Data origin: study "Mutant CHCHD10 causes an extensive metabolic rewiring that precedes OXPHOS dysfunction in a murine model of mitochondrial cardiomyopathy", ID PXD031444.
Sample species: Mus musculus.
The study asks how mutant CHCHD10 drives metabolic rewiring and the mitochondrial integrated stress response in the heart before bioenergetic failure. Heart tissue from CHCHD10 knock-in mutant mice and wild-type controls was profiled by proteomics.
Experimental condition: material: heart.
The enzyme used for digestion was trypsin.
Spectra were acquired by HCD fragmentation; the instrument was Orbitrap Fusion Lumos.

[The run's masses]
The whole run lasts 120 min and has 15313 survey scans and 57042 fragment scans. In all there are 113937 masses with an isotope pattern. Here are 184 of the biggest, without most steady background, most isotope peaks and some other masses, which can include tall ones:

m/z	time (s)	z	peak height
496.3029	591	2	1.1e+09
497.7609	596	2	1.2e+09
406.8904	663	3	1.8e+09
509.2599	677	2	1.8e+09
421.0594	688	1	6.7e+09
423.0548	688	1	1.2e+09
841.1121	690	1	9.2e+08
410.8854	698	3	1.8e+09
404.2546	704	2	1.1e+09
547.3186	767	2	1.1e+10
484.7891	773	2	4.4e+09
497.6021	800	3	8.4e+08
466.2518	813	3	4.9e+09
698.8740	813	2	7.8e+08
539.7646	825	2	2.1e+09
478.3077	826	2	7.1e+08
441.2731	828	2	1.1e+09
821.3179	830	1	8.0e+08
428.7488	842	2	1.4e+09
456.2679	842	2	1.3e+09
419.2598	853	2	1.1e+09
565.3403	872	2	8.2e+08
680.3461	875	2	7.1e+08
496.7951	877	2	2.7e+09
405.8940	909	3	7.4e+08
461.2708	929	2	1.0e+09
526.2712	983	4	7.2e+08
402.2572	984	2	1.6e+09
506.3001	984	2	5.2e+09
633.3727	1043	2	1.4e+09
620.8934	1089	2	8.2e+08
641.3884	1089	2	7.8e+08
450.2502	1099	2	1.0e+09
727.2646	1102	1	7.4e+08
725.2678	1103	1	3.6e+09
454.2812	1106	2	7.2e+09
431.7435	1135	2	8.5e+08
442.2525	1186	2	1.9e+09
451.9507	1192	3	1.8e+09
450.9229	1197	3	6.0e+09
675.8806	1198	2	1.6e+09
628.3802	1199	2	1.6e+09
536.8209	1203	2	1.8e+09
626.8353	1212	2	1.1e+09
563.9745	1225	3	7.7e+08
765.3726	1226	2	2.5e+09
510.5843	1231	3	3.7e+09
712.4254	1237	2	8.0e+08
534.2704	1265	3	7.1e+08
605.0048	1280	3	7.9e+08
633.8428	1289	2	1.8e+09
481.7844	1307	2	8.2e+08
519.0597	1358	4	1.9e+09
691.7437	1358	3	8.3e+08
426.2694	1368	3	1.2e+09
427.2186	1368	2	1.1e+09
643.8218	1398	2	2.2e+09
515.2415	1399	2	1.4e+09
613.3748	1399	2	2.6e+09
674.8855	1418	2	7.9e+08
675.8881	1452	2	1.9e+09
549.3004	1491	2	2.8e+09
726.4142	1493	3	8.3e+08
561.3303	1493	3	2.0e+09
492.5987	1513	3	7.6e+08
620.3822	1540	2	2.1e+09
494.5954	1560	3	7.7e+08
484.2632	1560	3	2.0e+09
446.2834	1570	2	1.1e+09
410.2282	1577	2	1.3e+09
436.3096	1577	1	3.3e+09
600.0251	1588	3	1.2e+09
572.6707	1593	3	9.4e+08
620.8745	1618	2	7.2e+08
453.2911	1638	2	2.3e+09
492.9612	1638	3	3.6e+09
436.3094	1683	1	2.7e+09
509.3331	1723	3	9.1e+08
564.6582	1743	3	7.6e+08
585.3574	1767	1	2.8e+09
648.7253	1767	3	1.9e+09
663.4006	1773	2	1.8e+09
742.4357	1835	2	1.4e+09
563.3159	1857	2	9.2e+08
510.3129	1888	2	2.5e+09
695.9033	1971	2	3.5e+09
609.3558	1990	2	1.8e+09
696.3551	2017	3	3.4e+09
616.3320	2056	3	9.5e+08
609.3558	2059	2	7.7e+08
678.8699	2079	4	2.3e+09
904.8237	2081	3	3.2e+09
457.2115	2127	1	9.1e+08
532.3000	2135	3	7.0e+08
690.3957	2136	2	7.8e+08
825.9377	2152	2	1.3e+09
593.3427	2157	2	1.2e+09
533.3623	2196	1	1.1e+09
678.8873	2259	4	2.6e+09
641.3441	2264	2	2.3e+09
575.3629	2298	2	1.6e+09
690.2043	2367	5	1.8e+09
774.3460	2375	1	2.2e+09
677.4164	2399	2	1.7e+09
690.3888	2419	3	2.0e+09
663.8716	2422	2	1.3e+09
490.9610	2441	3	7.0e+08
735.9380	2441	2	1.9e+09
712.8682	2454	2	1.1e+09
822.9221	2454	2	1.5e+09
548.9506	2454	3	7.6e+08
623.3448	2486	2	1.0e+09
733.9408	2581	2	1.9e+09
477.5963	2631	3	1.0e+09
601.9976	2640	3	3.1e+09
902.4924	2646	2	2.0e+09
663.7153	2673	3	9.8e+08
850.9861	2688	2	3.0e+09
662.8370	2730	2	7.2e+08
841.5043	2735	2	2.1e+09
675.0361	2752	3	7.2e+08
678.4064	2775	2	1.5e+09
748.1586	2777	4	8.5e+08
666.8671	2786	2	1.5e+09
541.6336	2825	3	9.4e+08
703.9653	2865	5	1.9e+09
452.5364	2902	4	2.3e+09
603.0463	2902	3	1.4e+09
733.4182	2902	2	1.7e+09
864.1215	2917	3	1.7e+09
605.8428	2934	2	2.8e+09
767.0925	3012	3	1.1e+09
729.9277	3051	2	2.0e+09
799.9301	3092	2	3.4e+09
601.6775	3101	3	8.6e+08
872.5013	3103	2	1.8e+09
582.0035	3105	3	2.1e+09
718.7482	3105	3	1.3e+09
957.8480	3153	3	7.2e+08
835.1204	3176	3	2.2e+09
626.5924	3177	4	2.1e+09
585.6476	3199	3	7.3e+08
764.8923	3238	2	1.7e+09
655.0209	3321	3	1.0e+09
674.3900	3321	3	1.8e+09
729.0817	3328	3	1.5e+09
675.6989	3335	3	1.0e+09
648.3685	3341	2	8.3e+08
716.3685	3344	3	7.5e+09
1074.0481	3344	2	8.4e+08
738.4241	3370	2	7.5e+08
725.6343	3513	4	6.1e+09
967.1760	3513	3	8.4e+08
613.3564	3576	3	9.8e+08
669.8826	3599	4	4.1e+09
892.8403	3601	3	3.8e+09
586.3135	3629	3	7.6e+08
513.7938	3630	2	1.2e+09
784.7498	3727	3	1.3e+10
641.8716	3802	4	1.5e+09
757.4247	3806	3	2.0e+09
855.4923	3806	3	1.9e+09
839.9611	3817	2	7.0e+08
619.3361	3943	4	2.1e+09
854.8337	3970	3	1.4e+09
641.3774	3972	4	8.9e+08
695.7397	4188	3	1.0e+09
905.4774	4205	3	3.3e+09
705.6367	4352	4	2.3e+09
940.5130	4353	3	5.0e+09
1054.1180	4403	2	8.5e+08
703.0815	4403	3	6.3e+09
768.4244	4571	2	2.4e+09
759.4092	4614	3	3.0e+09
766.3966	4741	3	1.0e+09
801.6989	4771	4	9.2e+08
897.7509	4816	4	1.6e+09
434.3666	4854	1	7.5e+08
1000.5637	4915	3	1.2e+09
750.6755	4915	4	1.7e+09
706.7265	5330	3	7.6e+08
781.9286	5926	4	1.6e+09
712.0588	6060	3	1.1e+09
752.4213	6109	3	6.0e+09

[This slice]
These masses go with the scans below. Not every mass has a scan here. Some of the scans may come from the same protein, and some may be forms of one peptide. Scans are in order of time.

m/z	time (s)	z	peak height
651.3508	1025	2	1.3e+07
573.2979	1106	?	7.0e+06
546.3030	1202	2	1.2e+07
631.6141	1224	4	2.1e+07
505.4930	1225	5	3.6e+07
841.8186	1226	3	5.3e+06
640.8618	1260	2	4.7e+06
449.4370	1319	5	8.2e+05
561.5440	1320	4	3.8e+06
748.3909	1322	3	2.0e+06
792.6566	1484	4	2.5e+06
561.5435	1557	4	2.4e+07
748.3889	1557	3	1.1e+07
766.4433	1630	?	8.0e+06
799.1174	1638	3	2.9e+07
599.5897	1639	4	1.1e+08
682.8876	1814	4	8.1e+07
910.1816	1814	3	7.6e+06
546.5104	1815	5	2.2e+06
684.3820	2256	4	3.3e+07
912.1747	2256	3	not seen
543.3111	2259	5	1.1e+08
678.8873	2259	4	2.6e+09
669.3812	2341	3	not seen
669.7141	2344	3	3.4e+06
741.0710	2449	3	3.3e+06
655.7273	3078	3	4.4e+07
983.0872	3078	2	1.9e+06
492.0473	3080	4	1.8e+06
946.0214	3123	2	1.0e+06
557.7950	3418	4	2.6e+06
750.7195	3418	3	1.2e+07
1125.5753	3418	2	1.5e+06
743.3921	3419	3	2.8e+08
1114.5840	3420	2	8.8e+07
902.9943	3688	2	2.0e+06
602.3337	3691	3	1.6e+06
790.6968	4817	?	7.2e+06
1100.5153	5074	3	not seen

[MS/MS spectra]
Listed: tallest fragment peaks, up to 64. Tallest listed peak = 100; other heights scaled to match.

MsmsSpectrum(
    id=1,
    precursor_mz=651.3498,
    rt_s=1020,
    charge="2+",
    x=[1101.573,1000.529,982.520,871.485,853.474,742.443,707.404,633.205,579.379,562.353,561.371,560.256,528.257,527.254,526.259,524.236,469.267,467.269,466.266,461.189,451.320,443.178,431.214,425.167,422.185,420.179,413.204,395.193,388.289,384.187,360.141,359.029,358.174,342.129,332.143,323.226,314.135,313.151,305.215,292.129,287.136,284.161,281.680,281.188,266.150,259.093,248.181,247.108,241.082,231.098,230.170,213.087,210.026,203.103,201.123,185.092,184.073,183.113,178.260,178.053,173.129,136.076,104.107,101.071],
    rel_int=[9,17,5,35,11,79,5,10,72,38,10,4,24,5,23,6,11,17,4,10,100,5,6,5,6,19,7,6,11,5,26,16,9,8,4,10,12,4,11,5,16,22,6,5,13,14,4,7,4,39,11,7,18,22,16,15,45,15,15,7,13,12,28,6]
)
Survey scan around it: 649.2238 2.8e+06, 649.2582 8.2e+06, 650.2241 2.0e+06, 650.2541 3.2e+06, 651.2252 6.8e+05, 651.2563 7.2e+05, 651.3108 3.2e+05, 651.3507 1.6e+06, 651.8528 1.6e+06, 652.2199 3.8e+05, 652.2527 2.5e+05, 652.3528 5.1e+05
Peak identities: 451.320 [y1], 579.379 [y2], 742.443 [y3], 871.485 [y4], 1000.529 [y5], 1101.573 [y6], 201.123 [b2], 431.214 [b4], 560.256 [b5], 561.371 [y2-H2O], 562.353 [y2-NH3], 853.474 [y4-H2O], 982.520 [y5-H2O], 183.113 [b2-H2O], 284.161 [b3-H2O], 413.204 [b4-H2O], 173.129 [a2], 185.092 [TT-H2O internal], 203.103 [TT internal], 213.087 [TE-H2O internal], 231.098 [TE internal], 241.082 [EE-H2O internal], 259.093 [EE internal], 292.129 [YQ internal], 314.135 [TTE-H2O internal], 332.143 [TTE internal], 342.129 [TEE-H2O internal], 360.141 [TEE internal], 461.189 [TTEE internal], 101.071 [immonium Q], 136.076 [immonium Y], 305.215 [tag ion]
Top hit: VTTEEYQK[TMTpro] [confident]
Protein: MICOS complex subunit Mic19 (Chchd3, Q9CRB9)

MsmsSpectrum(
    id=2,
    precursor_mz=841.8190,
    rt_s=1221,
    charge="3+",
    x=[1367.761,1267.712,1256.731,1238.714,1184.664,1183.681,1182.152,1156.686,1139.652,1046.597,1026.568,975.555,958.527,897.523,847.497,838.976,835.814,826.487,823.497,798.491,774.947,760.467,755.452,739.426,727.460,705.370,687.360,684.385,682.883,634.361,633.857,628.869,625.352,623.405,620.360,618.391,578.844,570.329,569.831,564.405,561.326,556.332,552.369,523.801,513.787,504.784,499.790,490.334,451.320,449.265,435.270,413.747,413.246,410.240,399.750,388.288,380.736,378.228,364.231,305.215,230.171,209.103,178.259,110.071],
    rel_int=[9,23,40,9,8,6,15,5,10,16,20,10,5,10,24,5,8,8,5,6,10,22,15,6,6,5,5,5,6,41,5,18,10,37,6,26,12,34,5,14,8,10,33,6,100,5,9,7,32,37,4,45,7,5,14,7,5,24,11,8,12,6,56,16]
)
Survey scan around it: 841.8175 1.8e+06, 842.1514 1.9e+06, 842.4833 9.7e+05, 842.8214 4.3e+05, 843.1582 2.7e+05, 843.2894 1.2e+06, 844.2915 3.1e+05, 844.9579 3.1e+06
Peak identities: 451.320 [y1], 552.369 [y2], 623.405 [y3], 760.467 [y4], 380.736 [y4^2], 847.497 [y5], 975.555 [y6], 1046.597 [y7], 523.801 [y7^2], 1256.731 [y9], 628.869 [y9^2], 490.334 [b2], 618.391 [b3], 755.452 [b4], 378.228 [b4^2], 826.487 [b5], 413.747 [b5^2], 897.523 [b6], 449.265 [b6^2], 1026.568 [b7], 513.787 [b7^2], 1139.652 [b8], 570.329 [b8^2], 1267.712 [b9], 634.361 [b9^2], 682.883 [b10^2], 739.426 [b11^2], 774.947 [b12^2], 838.976 [b13^2], 958.527 [y6-NH3], 1238.714 [y9-H2O], 620.360 [y9-NH3^2], 1367.761 [y10-NH3], 684.385 [y10-NH3^2], 504.784 [b7-H2O^2], 561.326 [b8-H2O^2], 625.352 [b9-H2O^2], 727.460 [a4], 798.491 [a5], 835.814 [p-H2O^3], 209.103 [HA internal], 410.240 [QPLA internal], 110.071 [immonium H], 305.215 [tag ion]
Top hit: K[TMTpro]GQHAAEIQPLAQSHATK[TMTpro] [likely]; alternatively [TMTpro]-KGQHAAEIQPLAQSHATK[TMTpro] [unlikely]
The fragments leave the site open.
Protein: Myoglobin (Mb, P04247)

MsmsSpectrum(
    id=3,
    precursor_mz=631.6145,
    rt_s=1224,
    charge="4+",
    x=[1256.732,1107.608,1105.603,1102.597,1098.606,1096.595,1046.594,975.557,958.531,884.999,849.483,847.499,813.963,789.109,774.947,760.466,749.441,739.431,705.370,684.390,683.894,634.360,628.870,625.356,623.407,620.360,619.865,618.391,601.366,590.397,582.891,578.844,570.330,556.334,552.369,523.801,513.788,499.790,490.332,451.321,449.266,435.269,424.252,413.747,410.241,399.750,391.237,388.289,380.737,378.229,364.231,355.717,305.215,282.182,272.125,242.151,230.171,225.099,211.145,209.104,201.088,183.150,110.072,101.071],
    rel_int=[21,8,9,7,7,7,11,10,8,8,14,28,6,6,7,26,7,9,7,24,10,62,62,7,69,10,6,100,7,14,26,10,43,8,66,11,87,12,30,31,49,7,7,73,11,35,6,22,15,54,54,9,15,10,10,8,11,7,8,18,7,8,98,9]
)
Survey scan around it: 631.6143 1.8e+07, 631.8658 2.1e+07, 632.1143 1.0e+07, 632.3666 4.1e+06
Peak identities: 451.321 [y1], 552.369 [y2], 623.407 [y3], 760.466 [y4], 380.737 [y4^2], 847.499 [y5], 424.252 [y5^2], 975.557 [y6], 1046.594 [y7], 523.801 [y7^2], 1256.732 [y9], 628.870 [y9^2], 749.441 [y11^2], 813.963 [y12^2], 849.483 [y13^2], 884.999 [y14^2], 490.332 [b2], 618.391 [b3], 378.229 [b4^2], 413.747 [b5^2], 449.266 [b6^2], 513.788 [b7^2], 570.330 [b8^2], 634.360 [b9^2], 739.431 [b11^2], 774.947 [b12^2], 958.531 [y6-NH3], 619.865 [y9-H2O^2], 620.360 [y9-NH3^2], 683.894 [y10-H2O^2], 684.390 [y10-NH3^2], 601.366 [b3-NH3], 625.356 [b9-H2O^2], 590.397 [a3], 183.150 [PL-CO internal], 201.088 [AE internal], 209.104 [HA internal], 211.145 [PL internal], 225.099 [SH internal], 242.151 [IQ internal], 272.125 [AAE internal], 282.182 [PLA internal], 410.241 [QPLA internal], 101.071 [immonium Q], 110.072 [immonium H], 305.215 [tag ion]
Top hit: [TMTpro]-KGQHAAEIQPLAQSHATK[TMTpro] [probable]; alternatively K[TMTpro]GQHAAEIQPLAQSHATK[TMTpro] [unlikely]
The fragments leave the site open.
Protein: Myoglobin (Mb, P04247)

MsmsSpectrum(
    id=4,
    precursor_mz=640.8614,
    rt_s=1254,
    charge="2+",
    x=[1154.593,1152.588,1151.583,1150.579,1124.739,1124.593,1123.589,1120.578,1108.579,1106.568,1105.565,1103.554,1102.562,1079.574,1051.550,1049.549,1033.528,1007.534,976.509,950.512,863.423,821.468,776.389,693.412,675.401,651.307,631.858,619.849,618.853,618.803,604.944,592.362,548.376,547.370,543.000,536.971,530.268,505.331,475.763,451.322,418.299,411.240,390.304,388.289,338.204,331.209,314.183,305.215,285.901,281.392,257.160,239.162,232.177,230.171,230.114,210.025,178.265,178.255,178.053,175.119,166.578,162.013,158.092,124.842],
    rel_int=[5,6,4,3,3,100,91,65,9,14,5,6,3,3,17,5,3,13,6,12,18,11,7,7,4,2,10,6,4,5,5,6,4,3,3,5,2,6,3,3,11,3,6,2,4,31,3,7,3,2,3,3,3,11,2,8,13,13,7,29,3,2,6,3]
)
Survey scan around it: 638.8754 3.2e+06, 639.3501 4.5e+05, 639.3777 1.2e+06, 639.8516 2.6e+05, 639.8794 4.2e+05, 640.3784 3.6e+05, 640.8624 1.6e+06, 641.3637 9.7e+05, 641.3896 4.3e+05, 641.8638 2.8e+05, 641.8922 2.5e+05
Peak identities: 175.119 [y1], 331.209 [y3], 776.389 [y7], 863.423 [y8], 418.299 [b1], 505.331 [b2], 592.362 [b3], 693.412 [b4], 821.468 [b5], 950.512 [b6], 1007.534 [b7], 158.092 [y1-NH3], 257.160 [y2-NH3], 314.183 [y3-NH3], 675.401 [b4-H2O], 390.304 [a1], 631.858 [p-H2O^2], 305.215 [tag ion]
Top hit: [TMTpro]-LSSTQEGVR [confident]
Protein: Proteasome adapter and scaffold protein ECM29 (Ecpas, Q6PDI5)

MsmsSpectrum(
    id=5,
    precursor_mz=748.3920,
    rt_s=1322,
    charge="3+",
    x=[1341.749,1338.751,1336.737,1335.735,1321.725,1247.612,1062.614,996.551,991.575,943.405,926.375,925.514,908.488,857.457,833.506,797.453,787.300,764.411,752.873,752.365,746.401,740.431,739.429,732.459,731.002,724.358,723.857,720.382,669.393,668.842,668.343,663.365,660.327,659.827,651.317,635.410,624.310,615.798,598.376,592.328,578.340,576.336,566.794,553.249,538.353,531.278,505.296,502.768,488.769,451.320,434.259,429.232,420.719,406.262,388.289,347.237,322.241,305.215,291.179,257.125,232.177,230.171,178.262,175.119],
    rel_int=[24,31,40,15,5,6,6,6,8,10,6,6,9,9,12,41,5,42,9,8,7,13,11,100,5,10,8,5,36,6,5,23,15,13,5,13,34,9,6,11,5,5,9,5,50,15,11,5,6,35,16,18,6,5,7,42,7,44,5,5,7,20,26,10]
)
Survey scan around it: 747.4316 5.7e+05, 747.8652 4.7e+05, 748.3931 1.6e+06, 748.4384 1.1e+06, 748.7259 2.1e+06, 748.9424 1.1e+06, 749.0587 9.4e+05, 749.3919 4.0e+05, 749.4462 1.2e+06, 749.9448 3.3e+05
Peak identities: 451.320 [y1], 538.353 [y2], 669.393 [y3], 740.431 [y4], 797.453 [y5], 925.514 [y6], 996.551 [y7], 598.376 [b2], 857.457 [b5], 429.232 [b5^2], 502.768 [b6^2], 531.278 [b7^2], 566.794 [b8^2], 1247.612 [b9], 624.310 [b9^2], 659.827 [b10^2], 723.857 [b11^2], 752.365 [b12^2], 908.488 [y6-NH3], 291.179 [b2-NH3^2], 420.719 [b5-NH3^2], 615.798 [b9-NH3^2], 651.317 [b10-NH3^2], 257.125 [AQG internal], 305.215 [tag ion], 660.327 [b10^2 M+1], 724.358 [b11^2 M+1], 752.873 [b12^2 M+1]
Top hit: [TMTpro]-RHSGDFGADAQGAMSK[TMTpro] [confident]
Protein: Myoglobin (Mb, P04247)
Probably mixed in: [TMTpro]-EASATPPSK[TMTpro], 2+, precursor 748.44. Ions: 505.296 [b2], 592.328 [b3], 635.410 [y3], 663.365 [b4], 732.459 [y4], 764.411 [b5], 833.506 [y5], 991.575 [y7], 1062.614 [y8]

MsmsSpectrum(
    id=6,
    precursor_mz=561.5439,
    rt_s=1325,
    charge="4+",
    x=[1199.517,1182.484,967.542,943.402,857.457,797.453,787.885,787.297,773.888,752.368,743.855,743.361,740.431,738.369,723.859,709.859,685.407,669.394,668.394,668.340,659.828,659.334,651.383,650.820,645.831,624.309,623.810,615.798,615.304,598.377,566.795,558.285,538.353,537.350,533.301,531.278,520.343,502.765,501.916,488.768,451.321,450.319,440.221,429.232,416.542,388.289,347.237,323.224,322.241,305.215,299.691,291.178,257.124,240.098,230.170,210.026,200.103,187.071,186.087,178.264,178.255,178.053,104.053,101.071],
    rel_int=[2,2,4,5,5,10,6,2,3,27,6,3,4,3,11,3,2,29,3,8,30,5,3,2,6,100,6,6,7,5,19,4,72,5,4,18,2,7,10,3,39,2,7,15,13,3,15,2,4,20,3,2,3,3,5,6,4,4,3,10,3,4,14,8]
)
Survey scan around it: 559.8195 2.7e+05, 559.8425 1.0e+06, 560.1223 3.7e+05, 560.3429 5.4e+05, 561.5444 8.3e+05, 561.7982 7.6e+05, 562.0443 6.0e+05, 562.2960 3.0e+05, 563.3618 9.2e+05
Same neutral mass as scan 5, in a different charge state and at about the same time. Recurring here: scan 5's b10^2, b11^2, b12^2, y1, y2, y3, y4 and y5.
Peak identities: 451.321 [y1], 538.353 [y2], 669.394 [y3], 740.431 [y4], 797.453 [y5], 598.377 [b2], 299.691 [b2^2], 685.407 [b3], 857.457 [b5], 429.232 [b5^2], 502.765 [b6^2], 531.278 [b7^2], 566.795 [b8^2], 624.309 [b9^2], 416.542 [b9^3], 659.828 [b10^2], 440.221 [b10^3], 723.859 [b11^2], 752.368 [b12^2], 501.916 [b12^3], 787.885 [b13^2], 520.343 [y2-H2O], 651.383 [y3-H2O], 291.178 [b2-NH3^2], 558.285 [b8-NH3^2], 615.304 [b9-H2O^2], 615.798 [b9-NH3^2], 650.820 [b10-H2O^2], 743.361 [b12-H2O^2], 743.855 [b12-NH3^2], 186.087 [QG internal], 187.071 [AD internal], 200.103 [AQ internal], 257.124 [AQG internal], 101.071 [immonium Q], 104.053 [immonium M], 305.215 [tag ion]
Top hit: [TMTpro]-RHSGDFGADAQGAMSK[TMTpro] [confident]
Protein: Myoglobin (Mb, P04247)

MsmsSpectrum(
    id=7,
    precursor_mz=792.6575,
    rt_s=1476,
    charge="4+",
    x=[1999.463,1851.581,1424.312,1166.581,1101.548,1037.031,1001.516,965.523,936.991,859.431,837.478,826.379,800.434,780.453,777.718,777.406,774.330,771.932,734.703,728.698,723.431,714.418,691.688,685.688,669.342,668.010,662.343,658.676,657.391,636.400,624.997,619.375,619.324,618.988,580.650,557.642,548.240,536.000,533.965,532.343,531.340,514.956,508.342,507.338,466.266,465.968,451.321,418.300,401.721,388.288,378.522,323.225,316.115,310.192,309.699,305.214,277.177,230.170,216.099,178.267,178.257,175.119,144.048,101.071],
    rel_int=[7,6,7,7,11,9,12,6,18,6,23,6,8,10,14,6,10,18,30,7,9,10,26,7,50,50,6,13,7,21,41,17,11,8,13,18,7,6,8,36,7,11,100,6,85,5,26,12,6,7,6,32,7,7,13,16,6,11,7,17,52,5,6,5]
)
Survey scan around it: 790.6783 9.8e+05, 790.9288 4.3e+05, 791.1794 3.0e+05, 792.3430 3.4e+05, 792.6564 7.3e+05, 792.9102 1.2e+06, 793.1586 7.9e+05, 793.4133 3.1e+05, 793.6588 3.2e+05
Peak identities: 451.321 [y1], 508.342 [y2], 636.400 [y3], 723.431 [y4], 780.453 [y5], 837.478 [y6], 418.300 [b1], 532.343 [b2], 657.391 [b6^2], 714.418 [b7^2], 771.932 [b8^2], 514.956 [b8^3], 800.434 [b9^2], 533.965 [b9^3], 557.642 [b10^3], 936.991 [b12^2], 624.997 [b12^3], 1001.516 [b13^2], 668.010 [b13^3], 1037.031 [b14^2], 691.688 [b14^3], 1101.548 [b15^2], 734.703 [b15^3], 777.718 [b16^3], 619.375 [y3-NH3], 310.192 [y3-NH3^2], 216.099 [SQ internal], 316.115 [DEA internal], 777.406 [K[TMTpro]DND internal], 101.071 [immonium Q], 305.214 [tag ion]
Top hit: [TMTpro]-LNPHK[TMTpro]DNDGASDEAEEGGSQGK[TMTpro] [confident]
Protein: Protein phosphatase 1B (Ppm1b, Q99NF7)

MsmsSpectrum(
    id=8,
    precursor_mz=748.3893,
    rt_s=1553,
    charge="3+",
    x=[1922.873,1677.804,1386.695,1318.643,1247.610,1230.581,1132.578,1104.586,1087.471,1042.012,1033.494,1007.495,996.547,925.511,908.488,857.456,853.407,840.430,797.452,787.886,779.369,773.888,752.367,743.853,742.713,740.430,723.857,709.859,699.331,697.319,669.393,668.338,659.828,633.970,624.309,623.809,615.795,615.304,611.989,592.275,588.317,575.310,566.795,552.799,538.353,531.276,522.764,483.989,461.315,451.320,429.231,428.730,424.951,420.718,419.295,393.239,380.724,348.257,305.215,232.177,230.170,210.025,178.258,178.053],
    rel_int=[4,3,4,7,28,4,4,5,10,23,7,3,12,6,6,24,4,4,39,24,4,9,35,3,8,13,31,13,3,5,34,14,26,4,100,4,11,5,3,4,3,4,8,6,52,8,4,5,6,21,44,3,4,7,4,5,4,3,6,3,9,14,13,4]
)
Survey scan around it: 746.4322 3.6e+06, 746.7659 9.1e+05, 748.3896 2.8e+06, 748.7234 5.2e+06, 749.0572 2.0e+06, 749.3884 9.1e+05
The same neutral mass as scan 6, in a different charge state, but 4 min later. The peaks in common include that scan's b11^2, b12^2, b13^2, y1, y2, y3, y4 and y5.
Peak identities: 451.320 [y1], 538.353 [y2], 669.393 [y3], 740.430 [y4], 797.452 [y5], 925.511 [y6], 996.547 [y7], 1386.695 [y11], 461.315 [b1], 857.456 [b5], 429.231 [b5^2], 531.276 [b7^2], 1132.578 [b8], 566.795 [b8^2], 1247.610 [b9], 624.309 [b9^2], 1318.643 [b10], 659.828 [b10^2], 723.857 [b11^2], 752.367 [b12^2], 787.886 [b13^2], 853.407 [b14^2], 908.488 [y6-NH3], 840.430 [b5-NH3], 420.718 [b5-NH3^2], 522.764 [b7-NH3^2], 1230.581 [b9-NH3], 615.304 [b9-H2O^2], 615.795 [b9-NH3^2], 743.853 [b12-NH3^2], 779.369 [b13-NH3^2], 1104.586 [a8], 742.713 [p-NH3^3], 305.215 [tag ion]
Top hit: [TMTpro]-RHSGDFGADAQGAMSK[TMTpro] [confident]
Protein: Myoglobin (Mb, P04247)

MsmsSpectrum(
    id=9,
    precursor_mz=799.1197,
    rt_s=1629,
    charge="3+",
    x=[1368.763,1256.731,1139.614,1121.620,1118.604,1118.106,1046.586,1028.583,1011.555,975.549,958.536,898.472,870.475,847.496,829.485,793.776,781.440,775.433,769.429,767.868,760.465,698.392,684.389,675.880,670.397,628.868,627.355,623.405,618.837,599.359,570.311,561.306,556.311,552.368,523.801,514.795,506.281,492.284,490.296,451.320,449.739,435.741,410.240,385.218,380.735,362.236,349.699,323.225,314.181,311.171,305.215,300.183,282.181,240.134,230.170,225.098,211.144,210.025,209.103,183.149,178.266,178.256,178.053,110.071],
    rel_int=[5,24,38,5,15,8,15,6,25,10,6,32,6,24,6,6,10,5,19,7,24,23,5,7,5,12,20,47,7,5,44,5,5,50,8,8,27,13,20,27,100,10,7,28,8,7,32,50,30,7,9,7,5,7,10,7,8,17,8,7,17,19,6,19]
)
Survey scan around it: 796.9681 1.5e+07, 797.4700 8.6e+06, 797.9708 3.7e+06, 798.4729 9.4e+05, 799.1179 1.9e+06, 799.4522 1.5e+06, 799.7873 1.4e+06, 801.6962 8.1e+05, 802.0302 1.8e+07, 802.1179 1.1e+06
Relative to scan 3, this peptide measures about 128.09 Da lighter. Shared peaks include scan 3's y4, y4^2, y5, y6, y7, y7^2, y9 and y9^2. Shifted by that mass, divided by the ion's charge: scan 3's b2 to 362.236 (b1 here), b3 to 490.296 (b2 here), b4^2 to 314.181 (b3^2 here), b5^2 to 349.699 (b4^2 here), b6^2 to 385.218 (b5^2 here).
Peak identities: 451.320 [y1], 552.368 [y2], 623.405 [y3], 760.465 [y4], 380.735 [y4^2], 847.496 [y5], 975.549 [y6], 1046.586 [y7], 523.801 [y7^2], 1256.731 [y9], 628.868 [y9^2], 362.236 [b1], 490.296 [b2], 627.355 [b3], 314.181 [b3^2], 698.392 [b4], 349.699 [b4^2], 769.429 [b5], 385.218 [b5^2], 898.472 [b6], 449.739 [b6^2], 1011.555 [b7], 506.281 [b7^2], 1139.614 [b8], 570.311 [b8^2], 618.837 [b9^2], 829.485 [y5-H2O], 958.536 [y6-NH3], 1028.583 [y7-H2O], 514.795 [y7-H2O^2], 684.389 [y10-NH3^2], 561.306 [b8-H2O^2], 599.359 [a3], 670.397 [a4], 870.475 [a6], 183.149 [PL-CO internal], 209.103 [HA internal], 211.144 [PL internal], 225.098 [SH internal], 282.181 [PLA internal], 410.240 [QPLA internal], 110.071 [immonium H], 305.215 [tag ion]
Top hit: [TMTpro]-GQHAAEIQPLAQSHATK[TMTpro] [confident]
Protein: Myoglobin (Mb, P04247)

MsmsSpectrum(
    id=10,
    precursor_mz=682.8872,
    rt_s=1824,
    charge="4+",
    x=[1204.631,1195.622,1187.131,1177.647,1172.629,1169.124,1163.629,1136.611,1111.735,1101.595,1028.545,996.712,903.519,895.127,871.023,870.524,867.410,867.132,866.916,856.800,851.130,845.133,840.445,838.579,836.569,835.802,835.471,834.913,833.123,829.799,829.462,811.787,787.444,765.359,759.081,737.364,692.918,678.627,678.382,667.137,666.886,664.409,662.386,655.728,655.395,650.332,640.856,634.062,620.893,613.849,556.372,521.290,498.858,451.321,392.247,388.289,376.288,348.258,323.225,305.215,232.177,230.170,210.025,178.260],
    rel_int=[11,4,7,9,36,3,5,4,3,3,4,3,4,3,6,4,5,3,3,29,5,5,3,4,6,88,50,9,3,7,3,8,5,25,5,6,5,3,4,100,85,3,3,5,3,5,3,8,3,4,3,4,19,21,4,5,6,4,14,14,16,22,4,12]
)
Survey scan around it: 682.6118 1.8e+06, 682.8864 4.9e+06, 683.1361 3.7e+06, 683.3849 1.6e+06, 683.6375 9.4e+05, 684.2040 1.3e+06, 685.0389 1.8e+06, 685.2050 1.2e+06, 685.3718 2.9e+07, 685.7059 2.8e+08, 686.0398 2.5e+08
Peak identities: 451.321 [y1], 996.712 [y3], 498.858 [y3^2], 1111.735 [y4], 556.372 [y4^2], 620.893 [y5^2], 664.409 [y6^2], 692.918 [y7^2], 655.395 [y9^3], 392.247 [b1], 521.290 [b2], 650.332 [b3], 765.359 [b4], 866.916 [b10^2], 737.364 [a4], 666.886 [p-CH4SO^4], 678.382 [p-H2O^4], 678.627 [p-NH3^4], 305.215 [tag ion], 655.728 [y9^3 M+1], 667.137 [p-CH4SO^4 M+1], 867.410 [b10^2 M+1]
Top hit: [TMTpro]-SEEDM[Oxidation]K[TMTpro]GSEDLK[TMTpro]K[TMTpro] [confident]
Protein: Myoglobin (Mb, P04247)

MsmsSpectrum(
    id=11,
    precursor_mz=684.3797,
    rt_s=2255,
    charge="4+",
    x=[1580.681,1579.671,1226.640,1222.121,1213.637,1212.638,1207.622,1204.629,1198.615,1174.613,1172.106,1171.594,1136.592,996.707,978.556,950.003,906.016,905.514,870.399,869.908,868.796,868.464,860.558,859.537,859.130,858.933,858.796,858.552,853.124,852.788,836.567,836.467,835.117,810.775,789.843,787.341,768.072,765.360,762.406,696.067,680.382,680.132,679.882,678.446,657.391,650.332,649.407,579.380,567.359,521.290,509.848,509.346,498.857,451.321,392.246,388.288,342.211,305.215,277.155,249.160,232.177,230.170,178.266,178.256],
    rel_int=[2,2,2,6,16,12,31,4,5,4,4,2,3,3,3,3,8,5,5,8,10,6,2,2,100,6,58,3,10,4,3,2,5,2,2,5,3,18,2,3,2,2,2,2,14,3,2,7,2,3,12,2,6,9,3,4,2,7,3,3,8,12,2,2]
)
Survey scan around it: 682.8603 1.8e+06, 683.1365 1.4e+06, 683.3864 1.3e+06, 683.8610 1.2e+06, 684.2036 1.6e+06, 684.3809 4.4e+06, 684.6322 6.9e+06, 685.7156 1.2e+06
Against scan 10, the neutral mass is about 5.97 Da heavier. Shared peaks include scan 10's b1, b2, b3, b4, y1, y3 and y3^2. Shifted by that mass, divided by the ion's charge: scan 10's b10^2 to 869.908, y9^3 to 657.391.
Peak identities: 451.321 [y1], 996.707 [y3], 498.857 [y3^2], 567.359 [y4^2], 657.391 [y9^3], 392.246 [b1], 521.290 [b2], 650.332 [b3], 765.360 [b4], 869.908 [b10^2], 679.882 [p-H2O^4], 680.132 [p-NH3^4], 305.215 [tag ion], 680.382 [p-NH3^4 M+1]
Top hit: [TMTpro]-SEEDMK[TMTpro]GSEDLK[TMTpro]K[TMTpro] plus a sodium ion in place of a proton (+21.982 Da), site not determined [probable]
Protein: Myoglobin (Mb, P04247)

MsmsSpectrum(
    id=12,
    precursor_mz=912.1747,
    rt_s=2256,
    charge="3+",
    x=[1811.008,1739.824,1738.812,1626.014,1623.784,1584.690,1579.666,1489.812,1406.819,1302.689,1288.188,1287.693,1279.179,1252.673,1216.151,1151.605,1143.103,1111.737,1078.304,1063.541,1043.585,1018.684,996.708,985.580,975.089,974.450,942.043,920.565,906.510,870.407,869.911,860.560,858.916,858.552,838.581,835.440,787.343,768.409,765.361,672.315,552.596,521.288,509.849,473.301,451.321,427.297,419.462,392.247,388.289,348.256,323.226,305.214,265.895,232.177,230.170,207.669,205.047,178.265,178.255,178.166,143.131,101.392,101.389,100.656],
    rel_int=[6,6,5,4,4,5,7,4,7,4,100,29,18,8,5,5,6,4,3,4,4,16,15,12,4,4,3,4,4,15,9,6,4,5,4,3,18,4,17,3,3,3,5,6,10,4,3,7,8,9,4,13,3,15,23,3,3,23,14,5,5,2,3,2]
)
Same neutral mass as scan 11, at another charge and at about the same time. A modification may sit on another residue here, which would move the fragments between the two sites. Recurring here: scan 11's b1, b2, b4, b10^2, y1 and y3.
Peak identities: 451.321 [y1], 996.708 [y3], 1111.737 [y4], 1406.819 [y7], 985.580 [y9^2], 392.247 [b1], 521.288 [b2], 765.361 [b4], 1623.784 [b9], 1738.812 [b10], 869.911 [b10^2], 305.214 [tag ion], 870.407 [b10^2 M+1], 1739.824 [b10 M+1]
Top hit: [TMTpro]-SEEDMK[TMTpro]GSEDLK[TMTpro]K[TMTpro] + a sodium ion in place of a proton (+21.982 Da) (site open) [probable]
Protein: Myoglobin (Mb, P04247)

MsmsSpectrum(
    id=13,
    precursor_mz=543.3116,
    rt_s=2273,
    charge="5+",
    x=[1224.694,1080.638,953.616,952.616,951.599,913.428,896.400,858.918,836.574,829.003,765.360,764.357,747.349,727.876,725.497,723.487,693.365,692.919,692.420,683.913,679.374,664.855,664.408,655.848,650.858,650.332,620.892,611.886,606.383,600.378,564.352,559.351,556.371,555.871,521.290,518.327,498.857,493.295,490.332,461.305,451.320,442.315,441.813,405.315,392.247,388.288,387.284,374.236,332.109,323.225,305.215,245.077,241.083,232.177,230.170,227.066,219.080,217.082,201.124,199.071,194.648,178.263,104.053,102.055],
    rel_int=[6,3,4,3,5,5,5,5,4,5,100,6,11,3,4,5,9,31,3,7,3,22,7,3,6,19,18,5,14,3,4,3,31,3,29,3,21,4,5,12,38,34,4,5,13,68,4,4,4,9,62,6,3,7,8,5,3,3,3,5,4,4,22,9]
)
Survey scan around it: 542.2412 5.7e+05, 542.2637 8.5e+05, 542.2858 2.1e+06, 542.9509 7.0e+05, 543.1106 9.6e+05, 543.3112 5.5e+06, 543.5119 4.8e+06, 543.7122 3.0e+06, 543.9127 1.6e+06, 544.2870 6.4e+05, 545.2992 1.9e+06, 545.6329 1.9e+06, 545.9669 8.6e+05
Relative to scan 10, the neutral mass is about 16.00 Da lighter. The peaks in common include that scan's b3, b4, y1, y3^2, y4^2, y5^2, y6^2 and y7^2. Shifted by that mass, divided by the ion's charge: scan 10's b10^2 to 858.918.
Peak identities: 451.320 [y1], 442.315 [y2^2], 498.857 [y3^2], 556.371 [y4^2], 620.892 [y5^2], 664.408 [y6^2], 692.919 [y7^2], 606.383 [y8^3], 392.247 [b1], 521.290 [b2], 650.332 [b3], 765.360 [b4], 896.400 [b5], 664.855 [b6^2], 693.365 [b7^2], 858.918 [b10^2], 611.886 [y5-H2O^2], 683.913 [y7-H2O^2], 747.349 [b4-H2O], 655.848 [b6-H2O^2], 727.876 [b8-H2O^2], 493.295 [a2], 199.071 [SE-H2O internal], 217.082 [SE internal], 227.066 [ED-H2O internal], 245.077 [ED internal], 332.109 [SED internal], 490.332 [K[TMTpro]G internal], 564.352 [MK[TMTpro] internal], 679.374 [DMK[TMTpro] internal], 102.055 [immonium E], 104.053 [immonium M], 305.215 [tag ion]
Top hit: [TMTpro]-SEEDMK[TMTpro]GSEDLK[TMTpro]K[TMTpro] [confident]
Protein: Myoglobin (Mb, P04247)

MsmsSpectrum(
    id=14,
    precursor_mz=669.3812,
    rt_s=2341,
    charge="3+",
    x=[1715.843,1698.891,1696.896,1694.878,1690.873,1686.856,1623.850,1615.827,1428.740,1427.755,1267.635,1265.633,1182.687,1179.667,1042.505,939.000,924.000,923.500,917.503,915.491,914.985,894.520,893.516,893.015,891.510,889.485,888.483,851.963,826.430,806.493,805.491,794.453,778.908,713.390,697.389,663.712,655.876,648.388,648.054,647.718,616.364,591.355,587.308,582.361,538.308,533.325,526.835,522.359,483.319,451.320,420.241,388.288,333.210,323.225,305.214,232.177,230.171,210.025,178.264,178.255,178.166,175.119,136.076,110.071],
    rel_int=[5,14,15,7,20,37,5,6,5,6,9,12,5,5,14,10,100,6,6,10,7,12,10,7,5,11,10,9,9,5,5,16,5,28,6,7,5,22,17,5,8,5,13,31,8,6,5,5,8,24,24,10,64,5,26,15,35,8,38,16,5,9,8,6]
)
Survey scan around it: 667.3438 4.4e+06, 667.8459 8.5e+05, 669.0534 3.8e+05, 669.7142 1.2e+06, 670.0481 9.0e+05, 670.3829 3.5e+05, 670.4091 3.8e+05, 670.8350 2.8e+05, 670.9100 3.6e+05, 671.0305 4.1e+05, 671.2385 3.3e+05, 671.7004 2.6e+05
Peak identities: 451.320 [y1], 582.361 [y2], 697.389 [y3], 826.430 [y4], 1042.505 [y6], 794.453 [y8^2], 663.712 [p-NH3^3], 305.214 [tag ion]
Top hit: [TMTpro]-NLK[TMTpro]SEEDMK[TMTpro] [probable]
Protein: Myoglobin (Mb, P04247)

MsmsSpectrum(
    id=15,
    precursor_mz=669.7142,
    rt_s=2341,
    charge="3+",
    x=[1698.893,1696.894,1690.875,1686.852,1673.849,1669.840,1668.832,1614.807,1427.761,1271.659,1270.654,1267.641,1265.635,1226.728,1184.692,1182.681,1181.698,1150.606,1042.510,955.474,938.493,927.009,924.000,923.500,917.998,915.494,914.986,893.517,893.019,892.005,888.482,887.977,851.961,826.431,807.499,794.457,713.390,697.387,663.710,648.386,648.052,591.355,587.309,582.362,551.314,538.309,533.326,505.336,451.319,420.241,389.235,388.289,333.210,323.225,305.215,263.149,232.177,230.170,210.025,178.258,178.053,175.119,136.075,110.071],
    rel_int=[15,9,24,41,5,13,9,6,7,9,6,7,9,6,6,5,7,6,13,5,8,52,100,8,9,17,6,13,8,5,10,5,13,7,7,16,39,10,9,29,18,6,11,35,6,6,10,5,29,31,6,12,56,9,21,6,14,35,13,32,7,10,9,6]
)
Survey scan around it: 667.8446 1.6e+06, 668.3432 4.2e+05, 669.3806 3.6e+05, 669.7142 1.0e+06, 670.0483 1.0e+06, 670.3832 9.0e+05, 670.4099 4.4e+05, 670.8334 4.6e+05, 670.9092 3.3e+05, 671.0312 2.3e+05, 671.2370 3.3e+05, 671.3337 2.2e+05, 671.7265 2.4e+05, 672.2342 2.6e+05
Compared with scan 14, this peptide measures about 1.00 Da heavier. Shared peaks include scan 14's y1, y2, y3, y4, y6 and y8^2.
Peak identities: 451.319 [y1], 582.362 [y2], 697.387 [y3], 826.431 [y4], 955.474 [y5], 1042.510 [y6], 794.457 [y8^2], 420.241 [b1], 533.326 [b2], 1181.698 [b5], 591.355 [b5^2], 713.390 [b7^2], 505.336 [a2], 663.710 [p-H2O^3], 305.215 [tag ion]
Top hit: [TMTpro]-N[Deamidated]LK[TMTpro]SEEDMK[TMTpro] [confident]
Protein: Myoglobin (Mb, P04247)

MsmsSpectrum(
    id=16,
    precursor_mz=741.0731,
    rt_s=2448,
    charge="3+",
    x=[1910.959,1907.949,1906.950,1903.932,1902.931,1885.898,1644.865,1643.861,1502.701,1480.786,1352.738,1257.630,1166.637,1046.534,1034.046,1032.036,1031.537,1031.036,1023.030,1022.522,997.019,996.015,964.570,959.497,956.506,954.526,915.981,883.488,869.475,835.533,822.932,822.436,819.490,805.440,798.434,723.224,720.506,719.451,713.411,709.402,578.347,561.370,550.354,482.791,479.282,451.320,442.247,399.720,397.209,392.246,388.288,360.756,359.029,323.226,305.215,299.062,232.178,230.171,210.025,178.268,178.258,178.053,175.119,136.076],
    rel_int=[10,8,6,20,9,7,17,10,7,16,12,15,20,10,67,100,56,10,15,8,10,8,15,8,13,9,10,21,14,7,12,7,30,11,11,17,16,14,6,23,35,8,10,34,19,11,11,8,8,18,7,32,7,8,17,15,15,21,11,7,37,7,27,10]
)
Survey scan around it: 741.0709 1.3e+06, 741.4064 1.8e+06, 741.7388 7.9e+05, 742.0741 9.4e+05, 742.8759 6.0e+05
Peak identities: 175.119 [y1], 720.506 [y3], 360.756 [y3^2], 835.533 [y4], 964.570 [y5], 482.791 [y5^2], 1166.637 [y7], 1352.738 [y9], 1480.786 [y11], 1643.861 [y12], 822.436 [y12^2], 392.246 [b1], 479.282 [b2], 578.347 [b3], 798.434 [b5], 869.475 [b6], 956.506 [b7], 1257.630 [b10], 550.354 [a3], 136.076 [immonium Y], 305.215 [tag ion], 822.932 [y12^2 M+1], 1644.865 [y12 M+1]
Top hit: [TMTpro]-SSVYGASVSDEDLK[TMTpro]R [confident]
Protein: MICOS complex subunit Mic19 (Chchd3, Q9CRB9)

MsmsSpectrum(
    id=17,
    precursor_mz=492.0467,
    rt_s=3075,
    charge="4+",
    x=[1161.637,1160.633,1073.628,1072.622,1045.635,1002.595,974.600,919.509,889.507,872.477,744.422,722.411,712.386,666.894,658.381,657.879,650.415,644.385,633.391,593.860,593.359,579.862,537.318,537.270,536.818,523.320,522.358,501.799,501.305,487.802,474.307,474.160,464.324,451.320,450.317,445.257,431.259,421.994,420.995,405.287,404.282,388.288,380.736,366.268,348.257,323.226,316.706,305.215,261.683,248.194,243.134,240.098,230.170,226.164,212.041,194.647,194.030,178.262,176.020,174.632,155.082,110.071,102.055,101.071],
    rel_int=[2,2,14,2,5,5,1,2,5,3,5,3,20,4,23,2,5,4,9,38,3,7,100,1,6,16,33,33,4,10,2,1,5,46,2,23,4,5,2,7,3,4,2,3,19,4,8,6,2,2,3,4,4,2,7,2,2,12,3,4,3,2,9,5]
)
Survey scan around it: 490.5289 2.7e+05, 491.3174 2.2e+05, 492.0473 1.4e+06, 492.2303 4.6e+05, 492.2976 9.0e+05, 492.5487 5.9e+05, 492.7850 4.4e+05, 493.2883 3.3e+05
Peak identities: 451.320 [y1], 226.164 [y1^2], 522.358 [y2], 261.683 [y2^2], 650.415 [y3], 380.736 [b4^2], 889.507 [b5], 445.257 [b5^2], 1002.595 [b6], 501.799 [b6^2], 1073.628 [b7], 537.318 [b7^2], 593.860 [b8^2], 658.381 [b9^2], 722.411 [b10^2], 633.391 [y3-NH3], 744.422 [y11-NH3^2], 872.477 [b5-NH3], 974.600 [a6], 1045.635 [a7], 243.134 [EL internal], 101.071 [immonium Q], 102.055 [immonium E], 305.215 [tag ion]
Top hit: [TMTpro]-RVAEELALEQAK[TMTpro] [confident]
Protein: MICOS complex subunit Mic19 (Chchd3, Q9CRB9)

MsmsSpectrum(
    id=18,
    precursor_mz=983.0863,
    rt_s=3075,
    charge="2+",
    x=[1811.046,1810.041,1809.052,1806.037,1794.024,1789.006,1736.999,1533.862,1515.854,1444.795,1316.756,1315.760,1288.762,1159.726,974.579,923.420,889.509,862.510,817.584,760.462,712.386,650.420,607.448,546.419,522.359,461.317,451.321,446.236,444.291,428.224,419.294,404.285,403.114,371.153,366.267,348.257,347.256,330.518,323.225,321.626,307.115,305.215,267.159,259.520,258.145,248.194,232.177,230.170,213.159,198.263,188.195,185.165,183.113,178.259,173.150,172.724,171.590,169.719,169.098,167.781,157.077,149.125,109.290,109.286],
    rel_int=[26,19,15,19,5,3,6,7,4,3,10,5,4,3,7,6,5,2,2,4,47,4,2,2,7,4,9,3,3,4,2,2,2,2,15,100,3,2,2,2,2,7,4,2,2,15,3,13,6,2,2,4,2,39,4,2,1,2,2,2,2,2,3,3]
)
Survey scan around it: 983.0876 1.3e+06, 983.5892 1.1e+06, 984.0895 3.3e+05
Same neutral mass as scan 17, at another charge and at about the same time. The peaks in common include that scan's b5, y1, y2 and y3.
Peak identities: 451.321 [y1], 522.359 [y2], 650.420 [y3], 461.317 [b1], 760.462 [b4], 889.509 [b5], 1315.760 [b9], 974.579 [p-NH3^2], 305.215 [tag ion]
Top hit: [TMTpro]-RVAEELALEQAK[TMTpro] [probable]
Protein: MICOS complex subunit Mic19 (Chchd3, Q9CRB9)

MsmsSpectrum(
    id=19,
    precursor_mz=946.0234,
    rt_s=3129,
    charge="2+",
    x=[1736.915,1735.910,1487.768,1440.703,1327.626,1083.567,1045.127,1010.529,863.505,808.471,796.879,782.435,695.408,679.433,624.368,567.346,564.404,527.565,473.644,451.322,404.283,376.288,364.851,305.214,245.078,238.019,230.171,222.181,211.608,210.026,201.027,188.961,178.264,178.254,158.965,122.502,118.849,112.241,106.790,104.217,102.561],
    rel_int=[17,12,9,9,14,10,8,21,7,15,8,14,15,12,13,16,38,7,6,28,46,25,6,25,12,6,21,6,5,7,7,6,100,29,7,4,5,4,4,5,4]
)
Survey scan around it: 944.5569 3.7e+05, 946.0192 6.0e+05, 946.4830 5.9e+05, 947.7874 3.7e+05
Peak identities: 451.322 [y1], 564.404 [y2], 679.433 [y3], 808.471 [y4], 1010.529 [y6], 1487.768 [y11], 404.283 [b1], 567.346 [b2], 624.368 [b3], 695.408 [b4], 782.435 [b5], 1083.567 [b8], 1327.626 [b10], 1440.703 [b11], 863.505 [b6-H2O], 376.288 [a1], 245.078 [DE internal], 305.214 [tag ion]
Top hit: [TMTpro]-VYGASVSDEDLK[TMTpro] [confident]
Protein: MICOS complex subunit Mic19 (Chchd3, Q9CRB9)

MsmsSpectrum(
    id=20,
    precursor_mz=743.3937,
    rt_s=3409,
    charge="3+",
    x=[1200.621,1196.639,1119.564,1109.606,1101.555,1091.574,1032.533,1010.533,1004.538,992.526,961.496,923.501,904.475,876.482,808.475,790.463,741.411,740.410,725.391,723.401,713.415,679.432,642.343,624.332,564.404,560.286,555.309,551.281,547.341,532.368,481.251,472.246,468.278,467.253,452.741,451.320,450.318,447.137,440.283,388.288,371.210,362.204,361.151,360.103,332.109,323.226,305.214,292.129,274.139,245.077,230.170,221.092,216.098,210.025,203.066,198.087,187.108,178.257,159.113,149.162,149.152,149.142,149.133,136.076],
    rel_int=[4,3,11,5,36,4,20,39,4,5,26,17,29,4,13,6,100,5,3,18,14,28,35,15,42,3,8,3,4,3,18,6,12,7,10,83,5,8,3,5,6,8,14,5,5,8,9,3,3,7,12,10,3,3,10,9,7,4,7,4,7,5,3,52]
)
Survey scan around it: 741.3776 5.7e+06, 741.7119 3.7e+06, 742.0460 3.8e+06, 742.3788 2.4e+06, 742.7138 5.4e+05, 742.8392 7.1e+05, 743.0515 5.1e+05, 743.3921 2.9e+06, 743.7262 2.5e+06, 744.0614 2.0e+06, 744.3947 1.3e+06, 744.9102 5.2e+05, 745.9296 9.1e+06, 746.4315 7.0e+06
Against scan 19, the neutral mass is about 337.13 Da heavier. Shared peaks include scan 19's y1, y2, y3, y4 and y6. Shifted by that mass: scan 19's b1 to 741.411 (b4 here), b2 to 904.475 (b5 here), b3 to 961.496 (b6 here), b4 to 1032.533 (b7 here), b5 to 1119.564 (b8 here).
Peak identities: 451.320 [y1], 564.404 [y2], 679.432 [y3], 808.475 [y4], 923.501 [y5], 1010.533 [y6], 1109.606 [y7], 1196.639 [y8], 468.278 [b1], 555.309 [b2], 642.343 [b3], 741.411 [b4], 904.475 [b5], 961.496 [b6], 1032.533 [b7], 1119.564 [b8], 790.463 [y4-H2O], 992.526 [y6-H2O], 624.332 [b3-H2O], 723.401 [b4-H2O], 1101.555 [b8-H2O], 1200.621 [b9-H2O], 440.283 [a1], 713.415 [a4], 876.482 [a5], 1004.538 [a7], 1091.574 [a8], 159.113 [SV-CO internal], 187.108 [SV internal], 198.087 [GAS-H2O internal], 203.066 [SD internal], 216.098 [GAS internal], 221.092 [YG internal], 245.077 [DE internal], 274.139 [SSV internal], 292.129 [YGA internal], 332.109 [SDE internal], 360.103 [DED internal], 447.137 [SDED internal], 136.076 [immonium Y], 305.214 [tag ion]
Top hit: [TMTpro]-YSSVYGASVSDEDLK[TMTpro] [confident]
Protein: MICOS complex subunit Mic19 (Chchd3, Q9CRB9)

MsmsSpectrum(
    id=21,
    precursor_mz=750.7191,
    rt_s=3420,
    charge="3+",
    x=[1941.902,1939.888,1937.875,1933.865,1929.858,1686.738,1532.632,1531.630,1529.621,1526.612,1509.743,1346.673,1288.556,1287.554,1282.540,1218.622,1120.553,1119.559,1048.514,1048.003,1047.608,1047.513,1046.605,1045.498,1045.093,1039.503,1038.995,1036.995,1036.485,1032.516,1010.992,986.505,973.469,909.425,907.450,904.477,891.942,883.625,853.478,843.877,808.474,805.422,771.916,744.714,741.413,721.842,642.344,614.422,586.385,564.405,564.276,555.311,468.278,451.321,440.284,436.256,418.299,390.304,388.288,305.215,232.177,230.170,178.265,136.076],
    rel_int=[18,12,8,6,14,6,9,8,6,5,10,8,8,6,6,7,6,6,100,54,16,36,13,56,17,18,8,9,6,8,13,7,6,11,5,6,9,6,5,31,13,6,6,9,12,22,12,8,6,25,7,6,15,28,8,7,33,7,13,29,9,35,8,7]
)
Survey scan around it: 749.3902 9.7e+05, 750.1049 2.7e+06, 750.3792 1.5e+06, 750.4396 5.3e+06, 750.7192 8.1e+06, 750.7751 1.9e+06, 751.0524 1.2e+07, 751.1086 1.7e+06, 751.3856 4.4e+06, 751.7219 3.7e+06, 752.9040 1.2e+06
Compared with scan 20, the neutral mass is about 21.98 Da heavier. Shared peaks include scan 20's b2, b3, b4, b5, b8, y1, y2 and y4.
Peak identities: 451.321 [y1], 564.405 [y2], 808.474 [y4], 1346.673 [y10], 1509.743 [y11], 891.942 [y14^2], 468.278 [b1], 555.311 [b2], 642.344 [b3], 741.413 [b4], 904.477 [b5], 1119.559 [b8], 1218.622 [b9], 1686.738 [b13], 440.284 [a1], 744.714 [p-H2O^3], 136.076 [immonium Y], 305.215 [tag ion], 1120.553 [b8 M+1]
Top hit: [TMTpro]-YSSVYGASVSDEDLK[TMTpro] plus a sodium ion in place of a proton (+21.982 Da), site not determined [probable]
Protein: MICOS complex subunit Mic19 (Chchd3, Q9CRB9)

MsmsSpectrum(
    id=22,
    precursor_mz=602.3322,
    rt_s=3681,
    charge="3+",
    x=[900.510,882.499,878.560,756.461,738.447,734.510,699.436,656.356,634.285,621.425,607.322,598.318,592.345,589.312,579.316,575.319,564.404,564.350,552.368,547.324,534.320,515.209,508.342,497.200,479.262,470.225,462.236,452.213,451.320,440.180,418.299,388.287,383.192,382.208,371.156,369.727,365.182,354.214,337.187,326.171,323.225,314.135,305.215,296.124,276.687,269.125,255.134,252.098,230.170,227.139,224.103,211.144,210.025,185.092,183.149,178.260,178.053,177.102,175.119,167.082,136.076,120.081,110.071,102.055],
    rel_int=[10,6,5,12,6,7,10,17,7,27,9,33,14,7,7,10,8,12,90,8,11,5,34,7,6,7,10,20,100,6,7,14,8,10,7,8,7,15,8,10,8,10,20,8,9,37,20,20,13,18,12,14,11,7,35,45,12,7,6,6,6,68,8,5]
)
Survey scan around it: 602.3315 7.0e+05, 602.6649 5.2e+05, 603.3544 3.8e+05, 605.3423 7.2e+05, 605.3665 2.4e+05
Peak identities: 451.320 [y1], 552.368 [y2], 276.687 [y2^2], 699.436 [y3], 756.461 [y4], 900.510 [y6], 607.322 [y9^2], 269.125 [b3], 382.208 [b4], 479.262 [b5], 592.345 [b6], 738.447 [y4-H2O], 369.727 [y4-H2O^2], 882.499 [y6-H2O], 598.318 [y9-H2O^2], 252.098 [b3-NH3], 365.182 [b4-NH3], 462.236 [b5-NH3], 575.319 [b6-NH3], 354.214 [a4], 564.350 [a6], 167.082 [PS-H2O internal], 183.149 [PL-CO internal], 185.092 [PS internal], 211.144 [PL internal], 296.124 [PSE-H2O internal], 314.135 [PSE internal], 371.156 [PSEG internal], 515.209 [PSEGSG internal], 102.055 [immonium E], 120.081 [immonium F], 305.215 [tag ion]
Top hit: NGPLPIPSEGSGFTK[TMTpro] [confident]
Protein: Proteasome adapter and scaffold protein ECM29 (Ecpas, Q6PDI5)

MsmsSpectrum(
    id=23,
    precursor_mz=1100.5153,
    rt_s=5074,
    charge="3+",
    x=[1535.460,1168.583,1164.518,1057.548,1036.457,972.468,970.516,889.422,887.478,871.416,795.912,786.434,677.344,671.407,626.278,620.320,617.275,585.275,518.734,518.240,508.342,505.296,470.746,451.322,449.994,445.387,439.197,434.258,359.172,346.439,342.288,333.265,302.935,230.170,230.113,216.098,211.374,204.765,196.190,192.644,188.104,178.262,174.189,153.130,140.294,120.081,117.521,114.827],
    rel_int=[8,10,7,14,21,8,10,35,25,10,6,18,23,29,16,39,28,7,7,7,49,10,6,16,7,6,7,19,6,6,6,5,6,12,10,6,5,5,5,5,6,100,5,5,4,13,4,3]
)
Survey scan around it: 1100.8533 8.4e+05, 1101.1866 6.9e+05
Peak identities: nothing assigned
Top hit: no reliable match

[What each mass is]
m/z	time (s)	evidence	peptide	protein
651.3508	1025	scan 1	VTTEEYQK[TMTpro]	Chchd3
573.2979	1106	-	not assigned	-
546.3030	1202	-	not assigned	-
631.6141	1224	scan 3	[TMTpro]-KGQHAAEIQPLAQSHATK[TMTpro] (site uncertain)	Mb
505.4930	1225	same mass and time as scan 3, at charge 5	[TMTpro]-KGQHAAEIQPLAQSHATK[TMTpro] (site uncertain)	Mb
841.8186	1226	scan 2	K[TMTpro]GQHAAEIQPLAQSHATK[TMTpro] (site uncertain)	Mb
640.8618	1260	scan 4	[TMTpro]-LSSTQEGVR	Ecpas
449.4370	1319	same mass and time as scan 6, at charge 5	[TMTpro]-RHSGDFGADAQGAMSK[TMTpro]	Mb
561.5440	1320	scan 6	[TMTpro]-RHSGDFGADAQGAMSK[TMTpro]	Mb
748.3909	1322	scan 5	[TMTpro]-RHSGDFGADAQGAMSK[TMTpro]	Mb
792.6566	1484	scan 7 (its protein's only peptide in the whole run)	[TMTpro]-LNPHK[TMTpro]DNDGASDEAEEGGSQGK[TMTpro]	Ppm1b (rests on one peptide)
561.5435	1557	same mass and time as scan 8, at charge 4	[TMTpro]-RHSGDFGADAQGAMSK[TMTpro]	Mb
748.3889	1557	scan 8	[TMTpro]-RHSGDFGADAQGAMSK[TMTpro]	Mb
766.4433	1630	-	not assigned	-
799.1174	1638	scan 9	[TMTpro]-GQHAAEIQPLAQSHATK[TMTpro]	Mb
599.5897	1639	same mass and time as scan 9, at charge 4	[TMTpro]-GQHAAEIQPLAQSHATK[TMTpro]	Mb
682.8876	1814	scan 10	[TMTpro]-SEEDM[Oxidation]K[TMTpro]GSEDLK[TMTpro]K[TMTpro]	Mb
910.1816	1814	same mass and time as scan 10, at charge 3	[TMTpro]-SEEDM[Oxidation]K[TMTpro]GSEDLK[TMTpro]K[TMTpro]	Mb
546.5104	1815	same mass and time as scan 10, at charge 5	[TMTpro]-SEEDM[Oxidation]K[TMTpro]GSEDLK[TMTpro]K[TMTpro]	Mb
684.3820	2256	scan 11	[TMTpro]-SEEDMK[TMTpro]GSEDLK[TMTpro]K[TMTpro], carrying a sodium ion in place of a proton (+21.982 Da) at an undetermined site	Mb
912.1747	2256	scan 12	[TMTpro]-SEEDMK[TMTpro]GSEDLK[TMTpro]K[TMTpro] with a sodium ion in place of a proton (+21.982 Da) (unlocalised)	Mb
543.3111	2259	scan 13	[TMTpro]-SEEDMK[TMTpro]GSEDLK[TMTpro]K[TMTpro]	Mb
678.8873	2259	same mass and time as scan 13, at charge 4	[TMTpro]-SEEDMK[TMTpro]GSEDLK[TMTpro]K[TMTpro]	Mb
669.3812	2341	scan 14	[TMTpro]-NLK[TMTpro]SEEDMK[TMTpro]	Mb
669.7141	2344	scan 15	[TMTpro]-N[Deamidated]LK[TMTpro]SEEDMK[TMTpro]	Mb
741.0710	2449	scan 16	[TMTpro]-SSVYGASVSDEDLK[TMTpro]R	Chchd3
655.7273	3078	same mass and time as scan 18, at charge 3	[TMTpro]-RVAEELALEQAK[TMTpro]	Chchd3
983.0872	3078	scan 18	[TMTpro]-RVAEELALEQAK[TMTpro]	Chchd3
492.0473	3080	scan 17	[TMTpro]-RVAEELALEQAK[TMTpro]	Chchd3
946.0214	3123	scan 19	[TMTpro]-VYGASVSDEDLK[TMTpro]	Chchd3
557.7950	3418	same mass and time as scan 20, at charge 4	[TMTpro]-YSSVYGASVSDEDLK[TMTpro]	Chchd3
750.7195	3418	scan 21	[TMTpro]-YSSVYGASVSDEDLK[TMTpro] + a sodium ion in place of a proton (+21.982 Da) (site open)	Chchd3
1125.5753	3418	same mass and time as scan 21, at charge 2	[TMTpro]-YSSVYGASVSDEDLK[TMTpro] with a sodium ion in place of a proton (+21.982 Da) (unlocalised)	Chchd3
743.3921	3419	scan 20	[TMTpro]-YSSVYGASVSDEDLK[TMTpro]	Chchd3
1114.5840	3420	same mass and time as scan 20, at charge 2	[TMTpro]-YSSVYGASVSDEDLK[TMTpro]	Chchd3
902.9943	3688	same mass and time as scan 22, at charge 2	NGPLPIPSEGSGFTK[TMTpro]	Ecpas
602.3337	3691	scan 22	NGPLPIPSEGSGFTK[TMTpro]	Ecpas
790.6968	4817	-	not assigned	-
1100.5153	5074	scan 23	not assigned	-

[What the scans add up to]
- Scans 1, 16, 17, 18, 19, 20 and 21: 5 peptides of MICOS complex subunit Mic19 (Chchd3, Q9CRB9). These scans cover residues 49-76 and 158-165 of its 227 residues.
- Scans 2, 3, 5, 6, 8, 9, 10, 11, 12, 13, 14 and 15: 5 peptides of Myoglobin (Mb, P04247). These scans cover residues 49-64, 80-97 and 119-134 of its 154 residues.
- Scans 4 and 22: 2 peptides of Proteasome adapter and scaffold protein ECM29 (Ecpas, Q6PDI5). These scans cover residues 41-49 and 818-832 of its 1840 residues.